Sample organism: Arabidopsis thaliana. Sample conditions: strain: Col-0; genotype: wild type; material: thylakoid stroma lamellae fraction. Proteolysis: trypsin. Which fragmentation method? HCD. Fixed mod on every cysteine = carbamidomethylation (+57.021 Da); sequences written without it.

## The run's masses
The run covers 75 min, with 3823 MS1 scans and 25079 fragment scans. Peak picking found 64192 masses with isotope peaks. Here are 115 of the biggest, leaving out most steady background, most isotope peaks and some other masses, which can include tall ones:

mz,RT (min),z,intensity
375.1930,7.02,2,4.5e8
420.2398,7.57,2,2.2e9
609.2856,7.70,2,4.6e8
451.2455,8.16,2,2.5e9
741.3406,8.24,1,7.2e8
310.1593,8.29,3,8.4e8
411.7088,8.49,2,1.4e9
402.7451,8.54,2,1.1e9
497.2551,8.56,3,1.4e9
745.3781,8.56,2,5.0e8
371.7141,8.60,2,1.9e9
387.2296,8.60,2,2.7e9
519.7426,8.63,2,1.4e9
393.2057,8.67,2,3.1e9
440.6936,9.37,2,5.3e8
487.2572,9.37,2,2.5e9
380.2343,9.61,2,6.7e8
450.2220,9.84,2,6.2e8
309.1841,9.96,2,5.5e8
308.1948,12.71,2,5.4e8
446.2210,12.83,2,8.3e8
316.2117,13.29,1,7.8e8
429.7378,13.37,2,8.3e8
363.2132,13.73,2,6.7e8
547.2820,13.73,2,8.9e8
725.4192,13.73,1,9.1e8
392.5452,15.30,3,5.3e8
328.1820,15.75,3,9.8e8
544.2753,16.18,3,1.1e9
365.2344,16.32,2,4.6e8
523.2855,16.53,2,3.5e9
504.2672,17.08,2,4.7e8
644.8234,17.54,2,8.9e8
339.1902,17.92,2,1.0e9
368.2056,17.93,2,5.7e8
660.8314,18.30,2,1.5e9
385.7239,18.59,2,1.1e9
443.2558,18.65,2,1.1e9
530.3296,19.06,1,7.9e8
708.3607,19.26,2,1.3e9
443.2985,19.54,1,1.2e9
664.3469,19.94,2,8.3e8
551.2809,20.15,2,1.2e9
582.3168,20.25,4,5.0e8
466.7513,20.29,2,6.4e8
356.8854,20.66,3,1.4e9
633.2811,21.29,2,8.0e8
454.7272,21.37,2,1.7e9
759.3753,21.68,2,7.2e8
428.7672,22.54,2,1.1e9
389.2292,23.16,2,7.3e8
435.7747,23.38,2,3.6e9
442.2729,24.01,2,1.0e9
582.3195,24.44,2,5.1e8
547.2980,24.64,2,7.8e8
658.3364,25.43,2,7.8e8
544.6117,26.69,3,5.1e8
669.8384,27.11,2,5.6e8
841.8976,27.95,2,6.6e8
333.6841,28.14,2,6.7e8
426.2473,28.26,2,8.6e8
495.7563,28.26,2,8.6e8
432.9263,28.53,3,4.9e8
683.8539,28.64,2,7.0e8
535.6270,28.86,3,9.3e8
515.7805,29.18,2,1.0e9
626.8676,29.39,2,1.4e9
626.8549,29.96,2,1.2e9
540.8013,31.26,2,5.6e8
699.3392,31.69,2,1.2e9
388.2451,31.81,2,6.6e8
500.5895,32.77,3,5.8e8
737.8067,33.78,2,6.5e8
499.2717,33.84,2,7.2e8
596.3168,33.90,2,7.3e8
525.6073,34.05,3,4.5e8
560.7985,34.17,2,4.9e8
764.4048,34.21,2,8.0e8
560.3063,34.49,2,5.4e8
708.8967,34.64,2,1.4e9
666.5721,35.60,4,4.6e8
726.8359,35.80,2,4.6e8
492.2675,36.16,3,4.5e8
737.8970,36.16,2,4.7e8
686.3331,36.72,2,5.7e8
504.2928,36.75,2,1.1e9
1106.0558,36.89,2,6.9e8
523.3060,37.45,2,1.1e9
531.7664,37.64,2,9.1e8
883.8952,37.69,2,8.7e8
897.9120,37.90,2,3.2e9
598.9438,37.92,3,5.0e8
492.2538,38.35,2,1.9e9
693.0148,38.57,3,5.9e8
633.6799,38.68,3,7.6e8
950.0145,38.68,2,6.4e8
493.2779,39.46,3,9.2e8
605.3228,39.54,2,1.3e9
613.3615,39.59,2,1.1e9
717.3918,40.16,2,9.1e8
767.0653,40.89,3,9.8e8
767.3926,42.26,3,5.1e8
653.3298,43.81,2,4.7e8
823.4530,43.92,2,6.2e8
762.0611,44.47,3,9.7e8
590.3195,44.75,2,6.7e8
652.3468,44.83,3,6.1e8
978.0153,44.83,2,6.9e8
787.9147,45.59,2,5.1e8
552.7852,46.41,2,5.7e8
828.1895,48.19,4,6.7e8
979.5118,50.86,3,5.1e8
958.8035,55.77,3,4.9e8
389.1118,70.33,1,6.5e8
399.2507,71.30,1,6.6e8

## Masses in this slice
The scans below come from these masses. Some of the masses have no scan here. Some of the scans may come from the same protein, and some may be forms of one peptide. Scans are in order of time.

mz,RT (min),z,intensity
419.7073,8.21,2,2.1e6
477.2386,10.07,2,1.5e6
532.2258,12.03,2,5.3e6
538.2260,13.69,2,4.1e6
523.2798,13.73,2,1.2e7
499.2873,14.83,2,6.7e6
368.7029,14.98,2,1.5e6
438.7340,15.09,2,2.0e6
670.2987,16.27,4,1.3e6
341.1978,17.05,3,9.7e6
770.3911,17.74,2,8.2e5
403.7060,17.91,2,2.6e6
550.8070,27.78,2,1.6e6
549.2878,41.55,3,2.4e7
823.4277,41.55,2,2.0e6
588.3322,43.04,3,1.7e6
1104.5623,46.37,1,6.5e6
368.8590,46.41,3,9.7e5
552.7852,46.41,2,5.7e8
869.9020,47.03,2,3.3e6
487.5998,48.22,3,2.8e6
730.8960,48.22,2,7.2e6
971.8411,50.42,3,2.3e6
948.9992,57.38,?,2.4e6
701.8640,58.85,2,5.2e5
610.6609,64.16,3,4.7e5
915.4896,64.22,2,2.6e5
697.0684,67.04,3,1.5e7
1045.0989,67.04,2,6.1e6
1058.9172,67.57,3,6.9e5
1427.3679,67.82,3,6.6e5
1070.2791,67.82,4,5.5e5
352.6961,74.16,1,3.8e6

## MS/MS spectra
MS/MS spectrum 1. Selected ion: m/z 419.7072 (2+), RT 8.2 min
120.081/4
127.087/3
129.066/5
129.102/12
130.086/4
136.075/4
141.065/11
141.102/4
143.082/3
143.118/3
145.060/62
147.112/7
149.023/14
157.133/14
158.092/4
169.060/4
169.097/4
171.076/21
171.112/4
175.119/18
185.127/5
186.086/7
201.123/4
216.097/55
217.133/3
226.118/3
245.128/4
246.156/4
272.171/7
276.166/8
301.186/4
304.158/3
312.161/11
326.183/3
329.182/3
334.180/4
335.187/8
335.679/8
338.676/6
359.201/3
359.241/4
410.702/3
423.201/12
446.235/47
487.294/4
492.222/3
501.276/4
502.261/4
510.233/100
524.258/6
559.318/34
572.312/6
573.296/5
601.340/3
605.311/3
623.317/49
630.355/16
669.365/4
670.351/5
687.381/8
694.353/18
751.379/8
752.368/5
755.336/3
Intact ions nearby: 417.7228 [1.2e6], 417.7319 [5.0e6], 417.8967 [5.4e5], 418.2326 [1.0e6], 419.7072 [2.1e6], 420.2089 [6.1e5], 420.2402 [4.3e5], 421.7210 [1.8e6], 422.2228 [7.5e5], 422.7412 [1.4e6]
Shortlist:
1. SGALSM[Oxidation]TR, firm, 99%
Source protein: Lectin-like protein (LLP, Q9LZF5) (or a close relative)
Peak assignments:
mz,ion
175.119,y1 +R
276.166,y2 +T
423.201,y3 +M[Oxidation]
510.233,y4 +S
623.317,y5 +L
312.161,y5^2
694.353,y6 +A
751.379,y7 +G
145.060,b2 +SG
216.097,b3 +A
329.182,b4 +L
158.092,y1-NH3
359.201,y3-CH4SO
446.235,y4-CH4SO
492.222,y4-H2O
559.318,y5-CH4SO
605.311,y5-H2O
630.355,y6-CH4SO
338.676,y6-H2O^2
687.381,y7-CH4SO
301.186,a4
410.702,p-H2O^2
129.066,internal-GA
157.133,internal-AL-CO
185.127,internal-AL
201.123,internal-LS

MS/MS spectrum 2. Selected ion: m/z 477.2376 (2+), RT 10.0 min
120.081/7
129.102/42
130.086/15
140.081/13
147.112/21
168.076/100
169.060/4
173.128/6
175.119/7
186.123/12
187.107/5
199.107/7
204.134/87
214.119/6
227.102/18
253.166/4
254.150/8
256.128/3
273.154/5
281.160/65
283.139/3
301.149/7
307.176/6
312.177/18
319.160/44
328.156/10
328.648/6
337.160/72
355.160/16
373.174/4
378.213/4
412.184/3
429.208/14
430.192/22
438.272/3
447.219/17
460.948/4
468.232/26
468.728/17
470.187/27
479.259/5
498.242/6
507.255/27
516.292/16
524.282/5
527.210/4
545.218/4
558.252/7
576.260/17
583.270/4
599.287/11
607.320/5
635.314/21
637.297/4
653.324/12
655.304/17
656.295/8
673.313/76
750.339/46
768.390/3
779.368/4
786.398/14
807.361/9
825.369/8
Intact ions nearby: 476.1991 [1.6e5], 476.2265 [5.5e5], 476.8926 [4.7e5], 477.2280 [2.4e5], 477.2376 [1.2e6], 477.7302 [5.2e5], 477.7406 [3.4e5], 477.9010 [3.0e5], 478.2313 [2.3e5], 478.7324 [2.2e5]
Shortlist:
1. QGLPEQN[Ammonia-loss]GK, good, 90%
Source protein: Photosystem I reaction center subunit V, chloroplastic (PSAG, Q9S7N7)
Peak assignments:
mz,ion
147.112,y1 +K
204.134,y2 +G
301.149,y3 +N[Ammonia-loss]
429.208,y4 +Q
558.252,y5 +E
655.304,y6 +P
328.156,y6^2
768.390,y7 +L
653.324,b6
750.339,b7 +N[Ammonia-loss]
807.361,b8 +G
129.102,y1-H2O
130.086,y1-NH3
186.123,y2-H2O
187.107,y2-NH3
283.139,y3-H2O
412.184,y4-NH3
637.297,y6-H2O
168.076,b2-H2O
169.060,b2-NH3
281.160,b3-H2O
378.213,b4-H2O
507.255,b5-H2O
635.314,b6-H2O
779.368,a8
468.232,p-H2O^2
468.728,p-NH3^2
199.107,internal-PE-CO
227.102,internal-PE
355.160,internal-PEQ

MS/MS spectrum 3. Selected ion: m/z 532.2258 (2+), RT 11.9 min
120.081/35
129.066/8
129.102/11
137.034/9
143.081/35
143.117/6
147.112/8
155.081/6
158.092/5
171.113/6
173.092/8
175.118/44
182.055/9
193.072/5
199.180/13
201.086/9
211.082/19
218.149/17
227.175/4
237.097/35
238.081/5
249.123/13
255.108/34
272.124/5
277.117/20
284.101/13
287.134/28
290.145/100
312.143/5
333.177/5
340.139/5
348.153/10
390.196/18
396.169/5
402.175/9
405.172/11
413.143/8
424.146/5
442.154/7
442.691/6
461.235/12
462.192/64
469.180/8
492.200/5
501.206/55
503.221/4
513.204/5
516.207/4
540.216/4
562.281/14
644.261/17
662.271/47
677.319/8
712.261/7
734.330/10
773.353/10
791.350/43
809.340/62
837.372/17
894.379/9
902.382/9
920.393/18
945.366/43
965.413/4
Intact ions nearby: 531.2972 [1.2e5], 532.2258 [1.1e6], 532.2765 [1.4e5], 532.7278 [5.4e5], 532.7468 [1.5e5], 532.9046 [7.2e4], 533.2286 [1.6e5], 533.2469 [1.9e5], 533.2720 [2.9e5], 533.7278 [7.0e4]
Shortlist:
1. TH[Oxidation]FEAGDDR, fair, 75%
2. something unlisted, speculative, 25%
Source protein: Photosystem I reaction center subunit V, chloroplastic (PSAG, Q9S7N7), if the peptide is right
Peak assignments:
mz,ion
175.118,y1 +R
290.145,y2 +D
405.172,y3 +D
462.192,y4 +G
662.271,y6 +EA
809.340,y7 +F
255.108,b2 +TH[Oxidation]
402.175,b3 +F
158.092,y1-NH3
516.207,y5-NH3
644.261,y6-H2O
396.169,y7-H2O^2
945.366,y8-NH3
237.097,b2-H2O
513.204,b4-H2O
129.066,internal-AG
173.092,internal-EA-CO
201.086,internal-EA
249.123,internal-FE-CO
277.117,internal-FE
348.153,internal-FEA
501.206,internal-H[Oxidation]FEA
120.081,Imm-F

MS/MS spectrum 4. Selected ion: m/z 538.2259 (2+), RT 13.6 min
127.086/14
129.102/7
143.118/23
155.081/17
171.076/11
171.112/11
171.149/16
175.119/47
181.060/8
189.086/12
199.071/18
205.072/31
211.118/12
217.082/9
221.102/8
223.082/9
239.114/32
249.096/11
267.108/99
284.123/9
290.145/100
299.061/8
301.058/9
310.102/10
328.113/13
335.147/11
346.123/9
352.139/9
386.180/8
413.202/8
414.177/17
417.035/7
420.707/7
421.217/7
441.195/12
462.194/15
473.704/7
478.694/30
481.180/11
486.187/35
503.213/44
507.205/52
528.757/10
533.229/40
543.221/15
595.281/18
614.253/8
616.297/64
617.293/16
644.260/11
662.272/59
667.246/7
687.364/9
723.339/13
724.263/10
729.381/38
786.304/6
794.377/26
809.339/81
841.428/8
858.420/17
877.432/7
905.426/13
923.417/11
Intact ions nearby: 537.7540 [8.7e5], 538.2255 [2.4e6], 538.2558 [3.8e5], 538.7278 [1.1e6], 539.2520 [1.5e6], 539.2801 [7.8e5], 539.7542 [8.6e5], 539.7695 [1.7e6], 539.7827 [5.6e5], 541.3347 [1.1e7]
Shortlist:
1. [Formyl]-THFEAGDDR, fair, 70%
2. T[Formyl]HFEAGDDR, speculative, 15%
Source protein: Photosystem I reaction center subunit V, chloroplastic (PSAG, Q9S7N7)
Peak assignments for the first candidate:
mz,ion
175.119,y1 +R
290.145,y2 +D
462.194,y4 +GD
533.229,y5 +A
662.272,y6 +E
809.339,y7 +F
473.704,y8^2 +H
267.108,b2 +[Formyl]-TH
414.177,b3 +F
543.221,b4 +E
614.253,b5 +A
786.304,b7 +GD
644.260,y6-H2O
249.096,b2-H2O
239.114,a2
386.180,a3

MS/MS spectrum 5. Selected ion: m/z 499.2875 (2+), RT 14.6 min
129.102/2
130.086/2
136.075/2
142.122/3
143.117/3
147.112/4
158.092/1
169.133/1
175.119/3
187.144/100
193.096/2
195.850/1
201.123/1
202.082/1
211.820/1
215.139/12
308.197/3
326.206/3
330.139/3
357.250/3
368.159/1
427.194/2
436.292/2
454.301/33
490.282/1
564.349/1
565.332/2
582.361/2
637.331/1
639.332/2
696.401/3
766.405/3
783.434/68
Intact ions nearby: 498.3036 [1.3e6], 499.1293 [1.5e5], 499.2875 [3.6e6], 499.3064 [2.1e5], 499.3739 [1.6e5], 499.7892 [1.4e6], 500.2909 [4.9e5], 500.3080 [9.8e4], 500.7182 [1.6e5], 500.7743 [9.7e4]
Shortlist:
1. TISNQPPLK, firm, 99%
Source protein: Probable plastid-lipid-associated protein 1, chloroplastic (PAP1, O81439)
Peak assignments:
mz,ion
147.112,y1 +K
357.250,y3 +PL
454.301,y4 +P
582.361,y5 +Q
696.401,y6 +N
783.434,y7 +S
215.139,b2 +TI
129.102,y1-H2O
130.086,y1-NH3
436.292,y4-H2O
565.332,y5-NH3
766.405,y7-NH3
187.144,a2
490.282,p-H2O^2
201.123,internal-IS
202.082,internal-SN
308.197,internal-PPL
330.139,internal-SNQ
427.194,internal-SNQP

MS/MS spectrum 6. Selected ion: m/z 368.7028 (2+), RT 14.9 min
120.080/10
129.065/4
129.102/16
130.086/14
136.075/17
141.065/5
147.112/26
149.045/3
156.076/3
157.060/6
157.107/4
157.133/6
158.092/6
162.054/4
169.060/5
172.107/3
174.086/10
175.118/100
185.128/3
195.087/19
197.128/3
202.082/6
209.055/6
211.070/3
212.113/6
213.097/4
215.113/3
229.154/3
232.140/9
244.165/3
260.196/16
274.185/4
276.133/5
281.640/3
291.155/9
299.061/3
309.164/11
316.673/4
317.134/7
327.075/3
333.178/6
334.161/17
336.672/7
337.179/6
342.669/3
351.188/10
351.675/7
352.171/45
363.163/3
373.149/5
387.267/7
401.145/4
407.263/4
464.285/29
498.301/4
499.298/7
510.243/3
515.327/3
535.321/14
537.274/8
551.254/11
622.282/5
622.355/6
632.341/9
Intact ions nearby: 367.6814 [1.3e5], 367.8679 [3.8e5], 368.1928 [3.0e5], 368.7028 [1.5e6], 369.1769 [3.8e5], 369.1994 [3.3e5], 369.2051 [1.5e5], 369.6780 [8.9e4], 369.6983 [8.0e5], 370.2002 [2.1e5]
Shortlist:
1. NSAGFIK, firm, 99%
Source protein: Probable transmembrane GTPase FZO-like, chloroplastic (FZL, Q1KPV0)
Peak assignments:
mz,ion
147.112,y1 +K
260.196,y2 +I
407.263,y3 +F
464.285,y4 +G
535.321,y5 +A
622.355,y6 +S
202.082,b2 +NS
129.102,y1-H2O
130.086,y1-NH3
174.086,a2
276.133,internal-AGF
363.163,internal-SAGF
120.080,Imm-F

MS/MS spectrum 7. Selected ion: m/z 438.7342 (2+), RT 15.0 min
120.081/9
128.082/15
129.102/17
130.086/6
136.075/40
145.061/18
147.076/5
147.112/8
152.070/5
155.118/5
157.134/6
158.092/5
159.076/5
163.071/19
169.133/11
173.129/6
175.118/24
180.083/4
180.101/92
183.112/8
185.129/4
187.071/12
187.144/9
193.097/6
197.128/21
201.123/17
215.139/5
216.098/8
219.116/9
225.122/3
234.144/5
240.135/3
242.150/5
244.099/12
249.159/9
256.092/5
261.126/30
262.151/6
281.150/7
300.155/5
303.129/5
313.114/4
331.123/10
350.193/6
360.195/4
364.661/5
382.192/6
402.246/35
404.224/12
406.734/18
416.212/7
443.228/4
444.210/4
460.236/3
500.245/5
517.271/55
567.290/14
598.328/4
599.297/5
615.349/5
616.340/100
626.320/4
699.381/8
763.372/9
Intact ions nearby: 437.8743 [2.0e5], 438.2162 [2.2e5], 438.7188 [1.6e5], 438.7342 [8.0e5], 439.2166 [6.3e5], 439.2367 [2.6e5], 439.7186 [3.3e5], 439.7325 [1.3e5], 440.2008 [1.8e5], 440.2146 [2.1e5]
Shortlist:
1. LM[Oxidation]VN[Deamidated]GVAR, firm, 99%
Source protein: Chloroplast processing peptidase (PLSP1, Q8H0W1)
Peak assignments:
mz,ion
175.118,y1 +R
402.246,y4 +GVA
517.271,y5 +N[Deamidated]
616.340,y6 +V
763.372,y7 +M[Oxidation]
382.192,y7^2
261.126,b2 +LM[Oxidation]
360.195,b3 +V
158.092,y1-NH3
500.245,y5-NH3
699.381,y7-CH4SO
350.193,y7-CH4SO^2
197.128,b2-CH4SO
406.734,p-CH4SO^2

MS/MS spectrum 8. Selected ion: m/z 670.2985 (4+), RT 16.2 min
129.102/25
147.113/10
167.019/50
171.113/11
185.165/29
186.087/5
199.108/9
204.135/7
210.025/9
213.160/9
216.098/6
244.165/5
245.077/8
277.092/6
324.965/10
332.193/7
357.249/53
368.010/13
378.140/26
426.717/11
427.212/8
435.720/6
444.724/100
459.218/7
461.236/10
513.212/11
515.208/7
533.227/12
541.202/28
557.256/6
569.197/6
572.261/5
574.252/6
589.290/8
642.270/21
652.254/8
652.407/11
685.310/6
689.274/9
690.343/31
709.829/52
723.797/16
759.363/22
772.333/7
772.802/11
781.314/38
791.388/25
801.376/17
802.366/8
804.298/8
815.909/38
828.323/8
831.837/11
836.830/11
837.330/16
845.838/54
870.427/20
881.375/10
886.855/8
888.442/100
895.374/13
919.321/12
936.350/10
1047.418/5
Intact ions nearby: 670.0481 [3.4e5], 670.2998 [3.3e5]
Shortlist:
1. KSQDDDDDKLGNDDEVPTTQEQGK at M+1, firm, 99%
Source protein: 1-acyl-sn-glycerol-3-phosphate acyltransferase (At1g64355, Q8S9I8)
Peak assignments:
mz,ion
147.113,y1 +K
204.135,y2 +G
332.193,y3 +Q
461.236,y4 +E
589.290,y5 +Q
690.343,y6 +T
791.388,y7 +T
888.442,y8 +P
444.724,y8^2
459.218,b4
574.252,b5 +D
689.274,b6 +D
804.298,b7 +D
919.321,b8 +D
1047.418,b9 +K
723.797,b13^2
781.314,b14^2 +D
845.838,b15^2 +E
895.374,b16^2 +V
129.102,y1-H2O
572.261,y5-NH3
870.427,y8-H2O
435.720,y8-H2O^2
199.108,b2-NH3
515.208,b9-H2O^2
772.802,b14-NH3^2
836.830,b15-H2O^2
837.330,b15-NH3^2
886.855,b16-NH3^2
171.113,internal-LG
186.087,internal-QG
216.098,internal-SQ
245.077,internal-DE
557.256,internal-PTTQE
685.310,internal-PTTQEQ

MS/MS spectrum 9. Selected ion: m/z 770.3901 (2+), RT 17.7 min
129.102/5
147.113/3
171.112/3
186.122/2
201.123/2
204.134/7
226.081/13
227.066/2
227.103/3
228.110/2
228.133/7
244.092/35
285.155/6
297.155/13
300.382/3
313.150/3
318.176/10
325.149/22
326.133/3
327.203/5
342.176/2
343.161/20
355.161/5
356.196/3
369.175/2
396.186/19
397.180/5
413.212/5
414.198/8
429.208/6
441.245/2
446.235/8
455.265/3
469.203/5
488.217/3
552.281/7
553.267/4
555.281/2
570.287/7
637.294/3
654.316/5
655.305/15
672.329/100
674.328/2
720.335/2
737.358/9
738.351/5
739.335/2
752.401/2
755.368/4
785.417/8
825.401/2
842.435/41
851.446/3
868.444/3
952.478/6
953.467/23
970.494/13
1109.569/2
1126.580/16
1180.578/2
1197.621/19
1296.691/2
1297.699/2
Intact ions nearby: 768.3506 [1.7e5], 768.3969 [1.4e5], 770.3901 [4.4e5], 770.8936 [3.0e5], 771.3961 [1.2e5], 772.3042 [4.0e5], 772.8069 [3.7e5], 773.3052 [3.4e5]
Shortlist:
1. ENVAK[Formyl]QGLPEQNGK, good, 90%
Source protein: Photosystem I reaction center subunit V, chloroplastic (PSAG, Q9S7N7)
Peak assignments:
mz,ion
147.113,y1 +K
204.134,y2 +G
318.176,y3 +N
446.235,y4 +Q
672.329,y6 +PE
785.417,y7 +L
842.435,y8 +G
970.494,y9 +Q
1126.580,y10 +K[Formyl]
1197.621,y11 +A
1296.691,y12 +V
244.092,b2 +EN
343.161,b3 +V
414.198,b4 +A
570.287,b5 +K[Formyl]
755.368,b7 +QG
868.444,b8 +L
129.102,y1-H2O
186.122,y2-H2O
429.208,y4-NH3
654.316,y6-H2O
655.305,y6-NH3
825.401,y8-NH3
413.212,y8-NH3^2
952.478,y9-H2O
953.467,y9-NH3
555.281,y10-NH3^2
226.081,b2-H2O
227.066,b2-NH3
325.149,b3-H2O
326.133,b3-NH3
396.186,b4-H2O
552.281,b5-H2O
737.358,b7-H2O
171.112,internal-VA
227.103,internal-PE
228.133,internal-AK[Formyl]
285.155,internal-K[Formyl]Q
327.203,internal-VAK[Formyl]
342.176,internal-K[Formyl]QG
355.161,internal-PEQ
441.245,internal-NVAK[Formyl]
469.203,internal-PEQN
1297.699,y12 13C

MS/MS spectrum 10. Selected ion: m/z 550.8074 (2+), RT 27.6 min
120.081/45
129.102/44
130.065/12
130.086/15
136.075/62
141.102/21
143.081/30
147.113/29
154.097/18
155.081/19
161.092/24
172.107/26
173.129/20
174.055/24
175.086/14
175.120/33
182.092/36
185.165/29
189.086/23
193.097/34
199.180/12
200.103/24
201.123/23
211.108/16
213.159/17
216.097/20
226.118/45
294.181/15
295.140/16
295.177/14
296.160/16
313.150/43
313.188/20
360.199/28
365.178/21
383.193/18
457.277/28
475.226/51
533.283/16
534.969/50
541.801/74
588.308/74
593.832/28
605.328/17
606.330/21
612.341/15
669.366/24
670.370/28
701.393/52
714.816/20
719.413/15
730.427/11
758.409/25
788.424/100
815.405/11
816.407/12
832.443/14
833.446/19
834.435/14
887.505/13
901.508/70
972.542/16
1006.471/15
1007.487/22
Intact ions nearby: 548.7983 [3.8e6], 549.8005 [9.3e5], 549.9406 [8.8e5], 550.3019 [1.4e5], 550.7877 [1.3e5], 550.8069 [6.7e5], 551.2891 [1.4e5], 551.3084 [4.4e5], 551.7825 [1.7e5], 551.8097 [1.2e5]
Shortlist:
1. QALSLIDNAR, firm, 99%
Source protein: Probable transmembrane GTPase FZO-like, chloroplastic (FZL, Q1KPV0)
Peak assignments:
mz,ion
175.120,y1 +R
360.199,y3 +NA
475.226,y4 +D
588.308,y5 +I
701.393,y6 +L
788.424,y7 +S
901.508,y8 +L
972.542,y9 +A
200.103,b2 +QA
313.188,b3 +L
182.092,b2-H2O
295.177,b3-H2O
296.160,b3-NH3
383.193,b4-NH3
172.107,a2
541.801,p-H2O^2

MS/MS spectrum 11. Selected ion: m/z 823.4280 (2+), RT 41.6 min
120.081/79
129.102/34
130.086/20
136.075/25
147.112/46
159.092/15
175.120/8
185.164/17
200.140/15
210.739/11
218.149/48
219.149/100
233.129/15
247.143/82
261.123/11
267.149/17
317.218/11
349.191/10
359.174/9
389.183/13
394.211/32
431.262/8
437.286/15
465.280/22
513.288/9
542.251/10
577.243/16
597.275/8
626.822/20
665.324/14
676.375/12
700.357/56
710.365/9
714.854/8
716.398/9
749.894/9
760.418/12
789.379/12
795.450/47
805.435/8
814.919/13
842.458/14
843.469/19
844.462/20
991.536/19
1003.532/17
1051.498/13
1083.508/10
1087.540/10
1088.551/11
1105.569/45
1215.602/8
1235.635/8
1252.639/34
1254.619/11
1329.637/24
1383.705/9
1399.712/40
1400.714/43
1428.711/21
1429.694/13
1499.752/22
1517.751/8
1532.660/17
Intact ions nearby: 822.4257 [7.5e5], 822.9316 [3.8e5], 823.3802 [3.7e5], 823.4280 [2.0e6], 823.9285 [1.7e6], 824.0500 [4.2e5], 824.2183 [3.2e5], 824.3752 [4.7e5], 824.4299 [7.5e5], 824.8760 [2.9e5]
Shortlist:
1. FVFFNFQRENVAK, firm, 99%
Source protein: Photosystem I reaction center subunit V, chloroplastic (PSAG, Q9S7N7)
Peak assignments:
mz,ion
147.112,y1 +K
218.149,y2 +A
317.218,y3 +V
431.262,y4 +N
716.398,y6 +RE
844.462,y7 +Q
991.536,y8 +F
1105.569,y9 +N
1252.639,y10 +F
626.822,y10^2
1399.712,y11 +F
700.357,y11^2
749.894,y12^2 +V
247.143,b2 +FV
394.211,b3 +F
1215.602,b9
1329.637,b10 +N
665.324,b10^2
1428.711,b11 +V
714.854,b11^2
1499.752,b12 +A
129.102,y1-H2O
130.086,y1-NH3
200.140,y2-H2O
1088.551,y9-NH3
219.149,a2
1400.714,a11
814.919,p-NH3^2
120.081,Imm-F

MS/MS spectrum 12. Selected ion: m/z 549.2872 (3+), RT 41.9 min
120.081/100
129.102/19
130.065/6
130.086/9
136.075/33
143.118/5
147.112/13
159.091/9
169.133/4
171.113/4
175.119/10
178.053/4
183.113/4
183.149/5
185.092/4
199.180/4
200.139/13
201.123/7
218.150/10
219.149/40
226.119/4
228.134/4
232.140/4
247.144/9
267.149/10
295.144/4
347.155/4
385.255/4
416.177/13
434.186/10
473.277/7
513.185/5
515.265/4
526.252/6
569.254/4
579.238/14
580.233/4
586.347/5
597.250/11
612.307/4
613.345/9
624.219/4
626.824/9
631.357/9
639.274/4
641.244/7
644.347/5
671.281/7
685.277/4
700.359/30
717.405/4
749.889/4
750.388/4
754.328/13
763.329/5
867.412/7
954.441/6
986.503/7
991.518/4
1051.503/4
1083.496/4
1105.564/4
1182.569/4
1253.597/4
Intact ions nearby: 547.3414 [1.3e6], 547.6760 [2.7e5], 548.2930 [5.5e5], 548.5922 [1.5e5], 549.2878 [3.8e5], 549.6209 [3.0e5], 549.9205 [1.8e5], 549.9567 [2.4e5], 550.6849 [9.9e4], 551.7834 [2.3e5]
Same neutral mass as scan 11, at another charge and at about the same time. Recurring here: that scan's b2, y1, y2, y8, y9, y10^2, y11^2 and y12^2.
Shortlist:
1. FVFFNFQRENVAK, firm, 99%
Source protein: Photosystem I reaction center subunit V, chloroplastic (PSAG, Q9S7N7)
Peak assignments:
mz,ion
147.112,y1 +K
218.150,y2 +A
991.518,y8
1105.564,y9 +N
626.824,y10^2 +F
700.359,y11^2 +F
749.889,y12^2 +V
247.144,b2 +FV
129.102,y1-H2O
130.086,y1-NH3
200.139,y2-H2O
201.123,y2-NH3
219.149,a2
143.118,internal-VA-CO
171.113,internal-VA
267.149,internal-FF-CO
295.144,internal-FF
120.081,Imm-F
750.388,y12^2 13C

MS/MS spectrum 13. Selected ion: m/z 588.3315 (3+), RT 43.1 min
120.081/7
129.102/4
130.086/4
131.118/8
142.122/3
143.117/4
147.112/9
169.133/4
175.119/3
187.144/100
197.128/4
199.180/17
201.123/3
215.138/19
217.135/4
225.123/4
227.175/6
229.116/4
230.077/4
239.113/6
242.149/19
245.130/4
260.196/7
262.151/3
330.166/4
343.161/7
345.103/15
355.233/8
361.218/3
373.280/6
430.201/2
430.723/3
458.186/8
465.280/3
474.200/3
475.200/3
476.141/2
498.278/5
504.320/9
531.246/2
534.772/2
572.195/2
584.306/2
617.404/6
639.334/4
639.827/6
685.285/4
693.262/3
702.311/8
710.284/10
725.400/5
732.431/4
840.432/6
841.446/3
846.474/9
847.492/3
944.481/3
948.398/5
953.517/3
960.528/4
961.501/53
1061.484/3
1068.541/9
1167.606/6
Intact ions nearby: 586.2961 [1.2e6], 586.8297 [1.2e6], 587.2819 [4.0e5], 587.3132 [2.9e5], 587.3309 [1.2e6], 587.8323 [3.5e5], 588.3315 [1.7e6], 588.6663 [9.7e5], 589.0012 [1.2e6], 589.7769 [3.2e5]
Shortlist:
1. LQLLQVDIDNLHVSR, firm, 99%
Source protein: Probable transmembrane GTPase FZO-like, chloroplastic (FZL, Q1KPV0)
Peak assignments:
mz,ion
175.119,y1 +R
262.151,y2 +S
361.218,y3 +V
498.278,y4 +H
725.400,y6 +NL
840.432,y7 +D
953.517,y8 +I
1068.541,y9 +D
534.772,y9^2
1167.606,y10 +V
584.306,y10^2
242.149,b2 +LQ
355.233,b3 +L
639.334,y11-H2O^2
639.827,y11-NH3^2
225.123,b2-NH3

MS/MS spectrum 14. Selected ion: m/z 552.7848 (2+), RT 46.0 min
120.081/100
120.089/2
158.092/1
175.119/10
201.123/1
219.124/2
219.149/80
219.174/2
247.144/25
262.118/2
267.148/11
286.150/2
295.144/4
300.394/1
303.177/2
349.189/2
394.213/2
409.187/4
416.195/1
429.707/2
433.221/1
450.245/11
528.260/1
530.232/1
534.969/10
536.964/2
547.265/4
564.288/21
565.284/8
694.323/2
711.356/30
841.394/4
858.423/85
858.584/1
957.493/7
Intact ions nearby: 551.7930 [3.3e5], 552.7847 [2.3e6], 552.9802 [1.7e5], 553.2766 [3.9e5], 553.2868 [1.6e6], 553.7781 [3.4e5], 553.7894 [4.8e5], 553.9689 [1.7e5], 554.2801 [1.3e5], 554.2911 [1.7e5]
Relative to scan 12, the neutral mass is about 541.28 Da lighter. Shared peaks include that scan's b2. Shifted by that mass: scan 12's y8 to 450.245 (y3 here), y9 to 564.288 (y4 here).
Shortlist:
1. FVFFNFQR, firm, 99%
Source protein: Photosystem I reaction center subunit V, chloroplastic (PSAG, Q9S7N7)
Peak assignments:
mz,ion
175.119,y1 +R
303.177,y2 +Q
450.245,y3 +F
564.288,y4 +N
711.356,y5 +F
858.423,y6 +F
957.493,y7 +V
247.144,b2 +FV
394.213,b3 +F
158.092,y1-NH3
286.150,y2-NH3
433.221,y3-NH3
547.265,y4-NH3
694.323,y5-NH3
841.394,y6-NH3
219.149,a2
262.118,internal-FN
267.148,internal-FF-CO
295.144,internal-FF
409.187,internal-FFN
120.081,Imm-F

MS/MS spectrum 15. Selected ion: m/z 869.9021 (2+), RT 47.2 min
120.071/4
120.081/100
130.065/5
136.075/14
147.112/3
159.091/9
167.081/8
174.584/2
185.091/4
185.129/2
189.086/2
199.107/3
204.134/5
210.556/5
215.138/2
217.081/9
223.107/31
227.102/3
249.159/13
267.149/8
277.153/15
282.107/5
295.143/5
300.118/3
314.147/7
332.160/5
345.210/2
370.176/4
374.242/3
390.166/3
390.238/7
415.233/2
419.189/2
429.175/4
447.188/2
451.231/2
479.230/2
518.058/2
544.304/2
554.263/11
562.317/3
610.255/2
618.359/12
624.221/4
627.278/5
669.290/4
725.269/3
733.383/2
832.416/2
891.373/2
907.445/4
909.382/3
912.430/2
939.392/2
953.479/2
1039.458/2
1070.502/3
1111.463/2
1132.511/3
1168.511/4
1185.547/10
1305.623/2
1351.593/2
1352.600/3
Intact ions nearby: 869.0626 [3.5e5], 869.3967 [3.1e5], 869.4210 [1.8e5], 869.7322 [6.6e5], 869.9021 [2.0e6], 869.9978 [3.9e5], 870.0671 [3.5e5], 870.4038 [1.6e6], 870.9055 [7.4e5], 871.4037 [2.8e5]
Shortlist:
1. YILATSSNGYDPSFFG, firm, 99%
Source protein: Photosystem I reaction center subunit V, chloroplastic (PSAG, Q9S7N7)
Peak assignments:
mz,ion
223.107,y2 +FG
370.176,y3 +F
554.263,y5 +PS
669.290,y6 +D
277.153,b2 +YI
390.238,b3 +L
562.317,b5 +AT
907.445,b9
1070.502,b10 +Y
1185.547,b11 +D
544.304,b5-H2O
832.416,b8-H2O
1168.511,b11-NH3
1351.593,b13-H2O
1352.600,b13-NH3
249.159,a2
167.081,internal-PS-H2O
185.091,internal-PS
185.129,internal-LA
189.086,internal-TS
267.149,internal-FF-CO
282.107,internal-DPS-H2O
295.143,internal-FF
300.118,internal-DPS
314.147,internal-PSF-H2O
332.160,internal-PSF
447.188,internal-DPSF
479.230,internal-PSFF
120.081,Imm-F
136.075,Imm-Y

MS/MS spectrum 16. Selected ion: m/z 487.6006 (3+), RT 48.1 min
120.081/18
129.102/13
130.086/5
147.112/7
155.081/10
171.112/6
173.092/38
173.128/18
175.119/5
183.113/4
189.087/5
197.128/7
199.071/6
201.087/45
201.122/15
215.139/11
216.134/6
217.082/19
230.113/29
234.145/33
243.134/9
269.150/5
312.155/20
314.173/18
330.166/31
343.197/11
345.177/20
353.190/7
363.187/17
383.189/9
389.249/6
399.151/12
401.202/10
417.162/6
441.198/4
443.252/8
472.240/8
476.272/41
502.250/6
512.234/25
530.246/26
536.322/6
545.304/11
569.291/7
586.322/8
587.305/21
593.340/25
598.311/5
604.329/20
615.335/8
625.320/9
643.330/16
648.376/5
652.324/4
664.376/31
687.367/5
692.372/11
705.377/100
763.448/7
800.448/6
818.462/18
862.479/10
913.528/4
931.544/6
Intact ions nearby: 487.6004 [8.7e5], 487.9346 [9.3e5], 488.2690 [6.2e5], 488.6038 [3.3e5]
Shortlist:
1. AEISELITQLESK, firm, 99%
Source protein: Probable plastid-lipid-associated protein 1, chloroplastic (PAP1, O81439)
Peak assignments:
mz,ion
147.112,y1 +K
234.145,y2 +S
363.187,y3 +E
476.272,y4 +L
604.329,y5 +Q
705.377,y6 +T
353.190,y6^2
818.462,y7 +I
931.544,y8 +L
201.087,b2 +AE
314.173,b3 +I
401.202,b4 +S
530.246,b5 +E
643.330,b6 +L
129.102,y1-H2O
130.086,y1-NH3
216.134,y2-H2O
345.177,y3-H2O
586.322,y5-H2O
587.305,y5-NH3
687.367,y6-H2O
800.448,y7-H2O
913.528,y8-H2O
383.189,b4-H2O
512.234,b5-H2O
625.320,b6-H2O
173.092,a2
502.250,a5
615.335,a6
189.087,internal-SE-CO
197.128,internal-IT-H2O
199.071,internal-SE-H2O
215.139,internal-IT
217.082,internal-SE
230.113,internal-TQ
243.134,internal-EI
312.155,internal-EIS-H2O
330.166,internal-EIS
343.197,internal-ITQ
443.252,internal-ISEL
472.240,internal-TQLE
Likely also present: TVIDASLVAGFTIR/3 at m/z 488.28, with y1 175.119, b2 201.122, y3 389.249, y4 536.322, y5 593.340, y6 664.376, y7 763.448

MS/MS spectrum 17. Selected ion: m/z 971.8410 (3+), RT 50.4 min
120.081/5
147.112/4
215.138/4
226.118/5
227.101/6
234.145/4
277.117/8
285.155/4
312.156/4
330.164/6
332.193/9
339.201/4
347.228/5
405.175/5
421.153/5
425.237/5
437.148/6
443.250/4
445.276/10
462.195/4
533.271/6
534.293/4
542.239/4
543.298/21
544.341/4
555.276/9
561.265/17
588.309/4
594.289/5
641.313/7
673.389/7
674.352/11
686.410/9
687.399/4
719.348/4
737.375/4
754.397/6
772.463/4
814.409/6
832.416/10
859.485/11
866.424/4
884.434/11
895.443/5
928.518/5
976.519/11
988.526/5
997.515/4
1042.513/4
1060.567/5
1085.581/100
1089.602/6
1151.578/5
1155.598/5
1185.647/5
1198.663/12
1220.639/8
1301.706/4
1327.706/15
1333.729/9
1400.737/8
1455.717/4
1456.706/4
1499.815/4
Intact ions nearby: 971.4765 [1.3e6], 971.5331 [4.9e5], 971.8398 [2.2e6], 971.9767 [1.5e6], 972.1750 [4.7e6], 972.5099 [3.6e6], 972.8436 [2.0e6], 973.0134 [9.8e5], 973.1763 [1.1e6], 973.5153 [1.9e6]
Shortlist:
1. FEQGVIGTPQLTDSIEIPESVEVLGQK, firm, 99%
Source protein: Probable plastid-lipid-associated protein 1, chloroplastic (PAP1, O81439)
Peak assignments:
mz,ion
147.112,y1 +K
332.193,y3 +GQ
445.276,y4 +L
544.341,y5 +V
673.389,y6 +E
859.485,y8 +SV
988.526,y9 +E
1085.581,y10 +P
543.298,y10^2
1198.663,y11 +I
1327.706,y12 +E
277.117,b2 +FE
405.175,b3 +Q
462.195,b4 +G
561.265,b5 +V
674.352,b6 +I
832.416,b8 +GT
534.293,y10-H2O^2
814.409,b8-H2O
1455.717,b14-H2O
1456.706,b14-NH3
533.271,a5
215.138,internal-LT
226.118,internal-PQ
227.101,internal-PE
285.155,internal-QGV
312.156,internal-LTD-H2O
330.164,internal-LTD
339.201,internal-PQL
443.250,internal-SIEI
555.276,internal-PQLTD
641.313,internal-PESVEV
120.081,Imm-F

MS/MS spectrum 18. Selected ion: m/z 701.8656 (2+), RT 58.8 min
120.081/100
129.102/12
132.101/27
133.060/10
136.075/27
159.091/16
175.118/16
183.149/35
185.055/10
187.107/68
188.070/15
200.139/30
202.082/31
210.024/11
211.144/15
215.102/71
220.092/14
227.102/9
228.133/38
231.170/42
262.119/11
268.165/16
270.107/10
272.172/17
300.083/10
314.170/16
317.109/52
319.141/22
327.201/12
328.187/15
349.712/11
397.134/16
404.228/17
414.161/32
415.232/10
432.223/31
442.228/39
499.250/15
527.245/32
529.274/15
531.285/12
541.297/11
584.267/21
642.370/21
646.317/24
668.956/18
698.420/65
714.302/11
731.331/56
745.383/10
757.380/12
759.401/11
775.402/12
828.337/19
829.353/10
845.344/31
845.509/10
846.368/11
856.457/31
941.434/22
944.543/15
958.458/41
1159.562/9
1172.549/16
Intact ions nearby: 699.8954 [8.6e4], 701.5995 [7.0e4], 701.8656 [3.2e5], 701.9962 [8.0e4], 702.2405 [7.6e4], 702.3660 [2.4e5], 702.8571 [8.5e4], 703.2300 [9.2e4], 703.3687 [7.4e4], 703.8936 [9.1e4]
Shortlist:
1. SNDPIGFNIVDVL, firm, 99%
Source protein: Photosystem I reaction center subunit V, chloroplastic (PSAG, Q9S7N7)
Peak assignments:
mz,ion
132.101,y1 +L
231.170,y2 +V
202.082,b2 +SN
317.109,b3 +D
414.161,b4 +P
527.245,b5 +I
584.267,b6 +G
731.331,b7 +F
958.458,b9 +NI
1172.549,b11 +VD
328.187,y3-H2O
185.055,b2-NH3
300.083,b3-NH3
397.134,b4-NH3
714.302,b7-NH3
941.434,b9-NH3
499.250,a5
268.165,internal-PIG
314.170,internal-VDV
319.141,internal-GFN
327.201,internal-NIV
415.232,internal-PIGF
432.223,internal-IGFN
442.228,internal-NIVD
529.274,internal-PIGFN
120.081,Imm-F

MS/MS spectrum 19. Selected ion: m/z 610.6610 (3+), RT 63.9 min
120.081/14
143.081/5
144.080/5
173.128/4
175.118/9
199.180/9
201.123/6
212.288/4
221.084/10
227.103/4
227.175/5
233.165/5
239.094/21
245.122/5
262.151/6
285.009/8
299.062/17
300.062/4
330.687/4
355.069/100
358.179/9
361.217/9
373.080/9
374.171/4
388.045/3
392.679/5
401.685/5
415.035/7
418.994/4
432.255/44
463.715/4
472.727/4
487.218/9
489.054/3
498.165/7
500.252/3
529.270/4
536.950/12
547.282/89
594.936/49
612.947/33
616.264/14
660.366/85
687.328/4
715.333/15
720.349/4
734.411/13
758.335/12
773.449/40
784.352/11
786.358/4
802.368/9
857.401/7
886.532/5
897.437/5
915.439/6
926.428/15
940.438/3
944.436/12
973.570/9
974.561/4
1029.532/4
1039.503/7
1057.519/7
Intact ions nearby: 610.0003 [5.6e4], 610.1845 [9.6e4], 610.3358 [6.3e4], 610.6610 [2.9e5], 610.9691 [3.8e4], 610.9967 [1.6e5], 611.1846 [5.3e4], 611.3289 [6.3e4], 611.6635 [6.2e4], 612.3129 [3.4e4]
Shortlist:
1. AAPLM[Oxidation]EEVSLLIDAVSR, firm, 99%
Source protein: Probable transmembrane GTPase FZO-like, chloroplastic (FZL, Q1KPV0)
Peak assignments:
mz,ion
175.118,y1 +R
262.151,y2 +S
361.217,y3 +V
432.255,y4 +A
547.282,y5 +D
660.366,y6 +I
330.687,y6^2
773.449,y7 +L
886.532,y8 +L
973.570,y9 +S
143.081,b2 +AA
500.252,b5 +PLM[Oxidation]
758.335,b7 +EE
857.401,b8 +V
944.436,b9 +S
1057.519,b10 +L
245.122,y2-NH3
529.270,y5-H2O
926.428,b9-H2O
1039.503,b10-H2O
1029.532,a10
173.128,internal-SL-CO
199.180,internal-LL-CO
201.123,internal-SL
227.175,internal-LL
358.179,internal-PLM[Oxidation]
487.218,internal-PLM[Oxidation]E
616.264,internal-PLM[Oxidation]EE
715.333,internal-PLM[Oxidation]EEV

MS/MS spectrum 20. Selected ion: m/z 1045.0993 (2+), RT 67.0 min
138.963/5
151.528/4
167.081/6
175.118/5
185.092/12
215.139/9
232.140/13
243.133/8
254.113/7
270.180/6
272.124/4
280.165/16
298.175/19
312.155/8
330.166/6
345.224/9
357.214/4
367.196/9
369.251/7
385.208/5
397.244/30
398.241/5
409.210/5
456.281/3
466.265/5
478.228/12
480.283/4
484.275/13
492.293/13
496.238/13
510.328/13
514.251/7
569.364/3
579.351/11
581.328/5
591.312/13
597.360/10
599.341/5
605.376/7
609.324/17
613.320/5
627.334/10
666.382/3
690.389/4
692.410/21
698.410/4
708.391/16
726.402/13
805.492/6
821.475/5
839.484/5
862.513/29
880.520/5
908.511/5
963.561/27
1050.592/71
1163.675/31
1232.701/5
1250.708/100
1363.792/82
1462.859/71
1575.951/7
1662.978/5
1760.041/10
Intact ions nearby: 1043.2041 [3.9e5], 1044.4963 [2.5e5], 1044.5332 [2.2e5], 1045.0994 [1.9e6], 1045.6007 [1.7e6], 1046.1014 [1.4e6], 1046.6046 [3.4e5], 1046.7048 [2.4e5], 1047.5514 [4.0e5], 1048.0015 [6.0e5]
Shortlist:
1. ELSPSIVISLSTGLSLFLGR, firm, 99%
Source protein: Photosystem I reaction center subunit V, chloroplastic (PSAG, Q9S7N7)
Peak assignments:
mz,ion
175.118,y1 +R
232.140,y2 +G
345.224,y3 +L
492.293,y4 +F
605.376,y5 +L
692.410,y6 +S
805.492,y7 +L
862.513,y8 +G
963.561,y9 +T
1050.592,y10 +S
1163.675,y11 +L
1250.708,y12 +S
1363.792,y13 +I
1462.859,y14 +V
1575.951,y15 +I
1662.978,y16 +S
1760.041,y17 +P
880.520,y17^2
243.133,b2 +EL
330.166,b3 +S
514.251,b5 +PS
627.334,b6 +I
726.402,b7 +V
839.484,b8 +I
1232.701,y12-H2O
312.155,b3-H2O
409.210,b4-H2O
496.238,b5-H2O
609.324,b6-H2O
708.391,b7-H2O
821.475,b8-H2O
908.511,b9-H2O
215.139,a2
599.341,a6
698.410,a7
167.081,internal-SP-H2O
185.092,internal-SP
254.113,internal-SPS-H2O
272.124,internal-SPS
280.165,internal-LSP-H2O
298.175,internal-LSP
385.208,internal-LSPS
397.244,internal-PSIV
510.328,internal-PSIVI
597.360,internal-PSIVIS

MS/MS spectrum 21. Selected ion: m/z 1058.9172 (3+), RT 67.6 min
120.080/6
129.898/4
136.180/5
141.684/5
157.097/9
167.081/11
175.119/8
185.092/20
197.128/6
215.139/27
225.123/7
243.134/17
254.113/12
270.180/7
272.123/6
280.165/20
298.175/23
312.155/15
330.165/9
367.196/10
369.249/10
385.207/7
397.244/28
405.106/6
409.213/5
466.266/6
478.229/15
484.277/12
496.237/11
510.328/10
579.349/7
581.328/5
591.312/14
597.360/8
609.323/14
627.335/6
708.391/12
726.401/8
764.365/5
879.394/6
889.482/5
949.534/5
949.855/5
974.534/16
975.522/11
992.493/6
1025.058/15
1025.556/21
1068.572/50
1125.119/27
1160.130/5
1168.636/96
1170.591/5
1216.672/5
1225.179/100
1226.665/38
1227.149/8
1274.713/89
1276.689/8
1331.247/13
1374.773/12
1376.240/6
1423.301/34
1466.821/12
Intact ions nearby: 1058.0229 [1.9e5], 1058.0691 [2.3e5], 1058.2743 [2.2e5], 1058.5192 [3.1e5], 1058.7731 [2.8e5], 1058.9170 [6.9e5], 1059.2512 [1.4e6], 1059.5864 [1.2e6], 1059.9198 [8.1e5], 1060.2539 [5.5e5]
Relative to scan 20, the neutral mass is about 1085.55 Da heavier. Recurring here: that scan's b2, b3, b6, b7 and y1. Moved by the same mass, divided by the ion's charge: scan 20's y17^2 to 1423.301 (y25^2 here).
Shortlist:
1. ELSPSIVISLSTGLSLFLGRFVFFNFQR, good, 90%
Source protein: Photosystem I reaction center subunit V, chloroplastic (PSAG, Q9S7N7)
Peak assignments:
mz,ion
175.119,y1 +R
889.482,y14^2
974.534,y16^2 +GL
1025.058,y17^2 +T
1068.572,y18^2 +S
1125.119,y19^2 +L
1168.636,y20^2 +S
1225.179,y21^2 +I
1274.713,y22^2 +V
1331.247,y23^2 +I
1374.773,y24^2 +S
1423.301,y25^2 +P
1466.821,y26^2 +S
243.134,b2 +EL
330.165,b3 +S
627.335,b6 +PSI
726.401,b7 +V
1160.130,y20-NH3^2
1216.672,y21-NH3^2
225.123,b2-H2O
312.155,b3-H2O
409.213,b4-H2O
496.237,b5-H2O
609.323,b6-H2O
708.391,b7-H2O
215.139,a2
157.097,internal-SP-CO
167.081,internal-SP-H2O
185.092,internal-SP
254.113,internal-SPS-H2O
272.123,internal-SPS
280.165,internal-LSP-H2O
298.175,internal-LSP
385.207,internal-LSPS
397.244,internal-PSIV
510.328,internal-PSIVI
597.360,internal-PSIVIS
120.080,Imm-F
1025.556,y17^2 13C

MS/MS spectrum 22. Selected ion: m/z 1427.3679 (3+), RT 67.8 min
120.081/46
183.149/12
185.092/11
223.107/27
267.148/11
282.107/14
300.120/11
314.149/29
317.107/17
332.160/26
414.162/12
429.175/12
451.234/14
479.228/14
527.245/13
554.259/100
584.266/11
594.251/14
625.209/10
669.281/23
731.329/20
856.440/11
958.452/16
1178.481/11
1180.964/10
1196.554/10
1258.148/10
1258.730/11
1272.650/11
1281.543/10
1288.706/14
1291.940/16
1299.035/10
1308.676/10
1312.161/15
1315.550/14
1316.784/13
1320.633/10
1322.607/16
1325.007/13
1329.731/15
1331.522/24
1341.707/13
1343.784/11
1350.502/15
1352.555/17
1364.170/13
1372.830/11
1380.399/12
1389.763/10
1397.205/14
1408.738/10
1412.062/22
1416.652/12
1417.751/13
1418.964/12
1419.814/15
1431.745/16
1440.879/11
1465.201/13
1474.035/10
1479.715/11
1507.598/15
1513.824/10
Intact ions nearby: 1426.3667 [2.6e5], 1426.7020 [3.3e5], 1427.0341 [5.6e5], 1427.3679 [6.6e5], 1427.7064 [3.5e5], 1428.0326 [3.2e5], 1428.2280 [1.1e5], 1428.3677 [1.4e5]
Shortlist:
1. SNDPIGFNIVDVLAWGSIGHIVAYYILATSSN[Deamidated]GYDPSFFG at M+2, tentative, 45%
2. SNDPIGFNIVDVLAWGSIGHIVAYYILATSSNGYDPSFFG at M+3, tentative, 45%
Source protein: Photosystem I reaction center subunit V, chloroplastic (PSAG, Q9S7N7)
Peak assignments for the first candidate:
mz,ion
223.107,y2 +FG
554.259,y5 +PSF
669.281,y6 +D
1178.481,y11
317.107,b3 +SND
414.162,b4 +P
527.245,b5 +I
584.266,b6 +G
731.329,b7 +F
958.452,b9 +NI
282.107,internal-DPS-H2O
300.120,internal-DPS
314.149,internal-PSF-H2O
332.160,internal-PSF
479.228,internal-PSFF
120.081,Imm-F

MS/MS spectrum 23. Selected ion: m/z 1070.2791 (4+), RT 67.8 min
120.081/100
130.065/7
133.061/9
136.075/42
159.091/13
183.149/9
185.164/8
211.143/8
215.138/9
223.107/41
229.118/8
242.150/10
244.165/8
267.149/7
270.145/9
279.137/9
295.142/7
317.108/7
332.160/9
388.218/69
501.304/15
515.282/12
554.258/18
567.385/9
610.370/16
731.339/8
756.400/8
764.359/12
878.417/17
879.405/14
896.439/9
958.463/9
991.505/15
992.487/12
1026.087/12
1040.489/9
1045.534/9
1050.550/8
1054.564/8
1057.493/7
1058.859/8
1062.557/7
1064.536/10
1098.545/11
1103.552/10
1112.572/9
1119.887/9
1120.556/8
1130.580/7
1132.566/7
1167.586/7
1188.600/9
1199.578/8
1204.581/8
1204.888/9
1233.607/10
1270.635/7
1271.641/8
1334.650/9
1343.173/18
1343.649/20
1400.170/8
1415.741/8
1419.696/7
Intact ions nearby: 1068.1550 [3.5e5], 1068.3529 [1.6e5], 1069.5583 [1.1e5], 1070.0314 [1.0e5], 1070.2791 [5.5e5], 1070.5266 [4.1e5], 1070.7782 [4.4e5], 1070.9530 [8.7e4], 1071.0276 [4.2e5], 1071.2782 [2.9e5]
Shortlist:
1. SNDPIGFNIVDVLAWGSIGHIVAYYILATSSNGYDPSFFG at M+1, tentative, 55%
2. something unlisted, tentative, 45%
Source protein: Photosystem I reaction center subunit V, chloroplastic (PSAG, Q9S7N7), if the peptide is right
Peak assignments:
mz,ion
223.107,y2 +FG
554.258,y5 +PSF
317.108,b3 +SND
731.339,b7
958.463,b9 +NI
1271.641,b12 +VDV
1103.552,b21^2
1188.600,b23^2 +VA
1040.489,b10-NH3
1343.173,b25-NH3^2
332.160,internal-PSF
120.081,Imm-F
136.075,Imm-Y
159.091,Imm-W

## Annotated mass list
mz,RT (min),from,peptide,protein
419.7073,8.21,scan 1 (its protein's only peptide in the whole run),SGALSM[Oxidation]TR,LLP (or a close relative) (rests on one peptide)
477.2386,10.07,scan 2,QGLPEQN[Ammonia-loss]GK,PSAG
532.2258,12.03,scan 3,TH[Oxidation]FEAGDDR (uncertain),"PSAG, if the peptide is right"
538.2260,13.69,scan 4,[Formyl]-THFEAGDDR (site uncertain),PSAG
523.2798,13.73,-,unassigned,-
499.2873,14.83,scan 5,TISNQPPLK,PAP1
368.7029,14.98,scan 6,NSAGFIK,FZL
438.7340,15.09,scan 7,LM[Oxidation]VN[Deamidated]GVAR,PLSP1
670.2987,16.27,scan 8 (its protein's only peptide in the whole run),KSQDDDDDKLGNDDEVPTTQEQGK at M+1,1-acyl-sn-glycerol-3-phosphate acyltransferase (Q8S9I8) (rests on one peptide)
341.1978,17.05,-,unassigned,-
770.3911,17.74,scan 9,ENVAK[Formyl]QGLPEQNGK,PSAG
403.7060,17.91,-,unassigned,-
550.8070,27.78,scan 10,QALSLIDNAR,FZL
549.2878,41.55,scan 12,FVFFNFQRENVAK,PSAG
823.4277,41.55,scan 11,FVFFNFQRENVAK,PSAG
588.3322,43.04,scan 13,LQLLQVDIDNLHVSR,FZL
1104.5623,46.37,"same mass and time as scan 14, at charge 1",FVFFNFQR,PSAG
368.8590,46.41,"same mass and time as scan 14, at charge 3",FVFFNFQR,PSAG
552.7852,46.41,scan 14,FVFFNFQR,PSAG
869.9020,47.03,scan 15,YILATSSNGYDPSFFG,PSAG
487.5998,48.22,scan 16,AEISELITQLESK,PAP1
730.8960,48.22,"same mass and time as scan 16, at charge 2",AEISELITQLESK,PAP1
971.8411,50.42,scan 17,FEQGVIGTPQLTDSIEIPESVEVLGQK,PAP1
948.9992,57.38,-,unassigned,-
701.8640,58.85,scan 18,SNDPIGFNIVDVL,PSAG
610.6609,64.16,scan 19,AAPLM[Oxidation]EEVSLLIDAVSR,FZL
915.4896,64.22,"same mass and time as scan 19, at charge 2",AAPLM[Oxidation]EEVSLLIDAVSR,FZL
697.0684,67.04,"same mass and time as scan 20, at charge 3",ELSPSIVISLSTGLSLFLGR,PSAG
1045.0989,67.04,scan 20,ELSPSIVISLSTGLSLFLGR,PSAG
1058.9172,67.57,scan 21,ELSPSIVISLSTGLSLFLGRFVFFNFQR,PSAG
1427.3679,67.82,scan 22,SNDPIGFNIVDVLAWGSIGHIVAYYILATSSN[Deamidated]GYDPSFFG at M+2 (uncertain),PSAG
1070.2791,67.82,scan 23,SNDPIGFNIVDVLAWGSIGHIVAYYILATSSNGYDPSFFG at M+1 (uncertain),"PSAG, if the peptide is right"
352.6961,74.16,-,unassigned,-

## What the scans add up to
- Scans 2, 4, 9, 11, 12, 14, 15, 18, 20, 21 and 22: 10 peptides of Photosystem I reaction center subunit V, chloroplastic (PSAG, Q9S7N7). These scans cover residues 61-111 and 121-160 of its 160 residues. Scans 3 and 23 may belong here too.
- Scans 5, 16 and 17: 3 peptides of Probable plastid-lipid-associated protein 1, chloroplastic (PAP1, O81439). These scans cover residues 117-129, 217-243 and 266-274 of its 318 residues.
- Scans 6, 10, 13 and 19: 4 peptides of Probable transmembrane GTPase FZO-like, chloroplastic (FZL, Q1KPV0). These scans cover residues 297-303, 329-345, 637-646 and 893-907 of its 912 residues.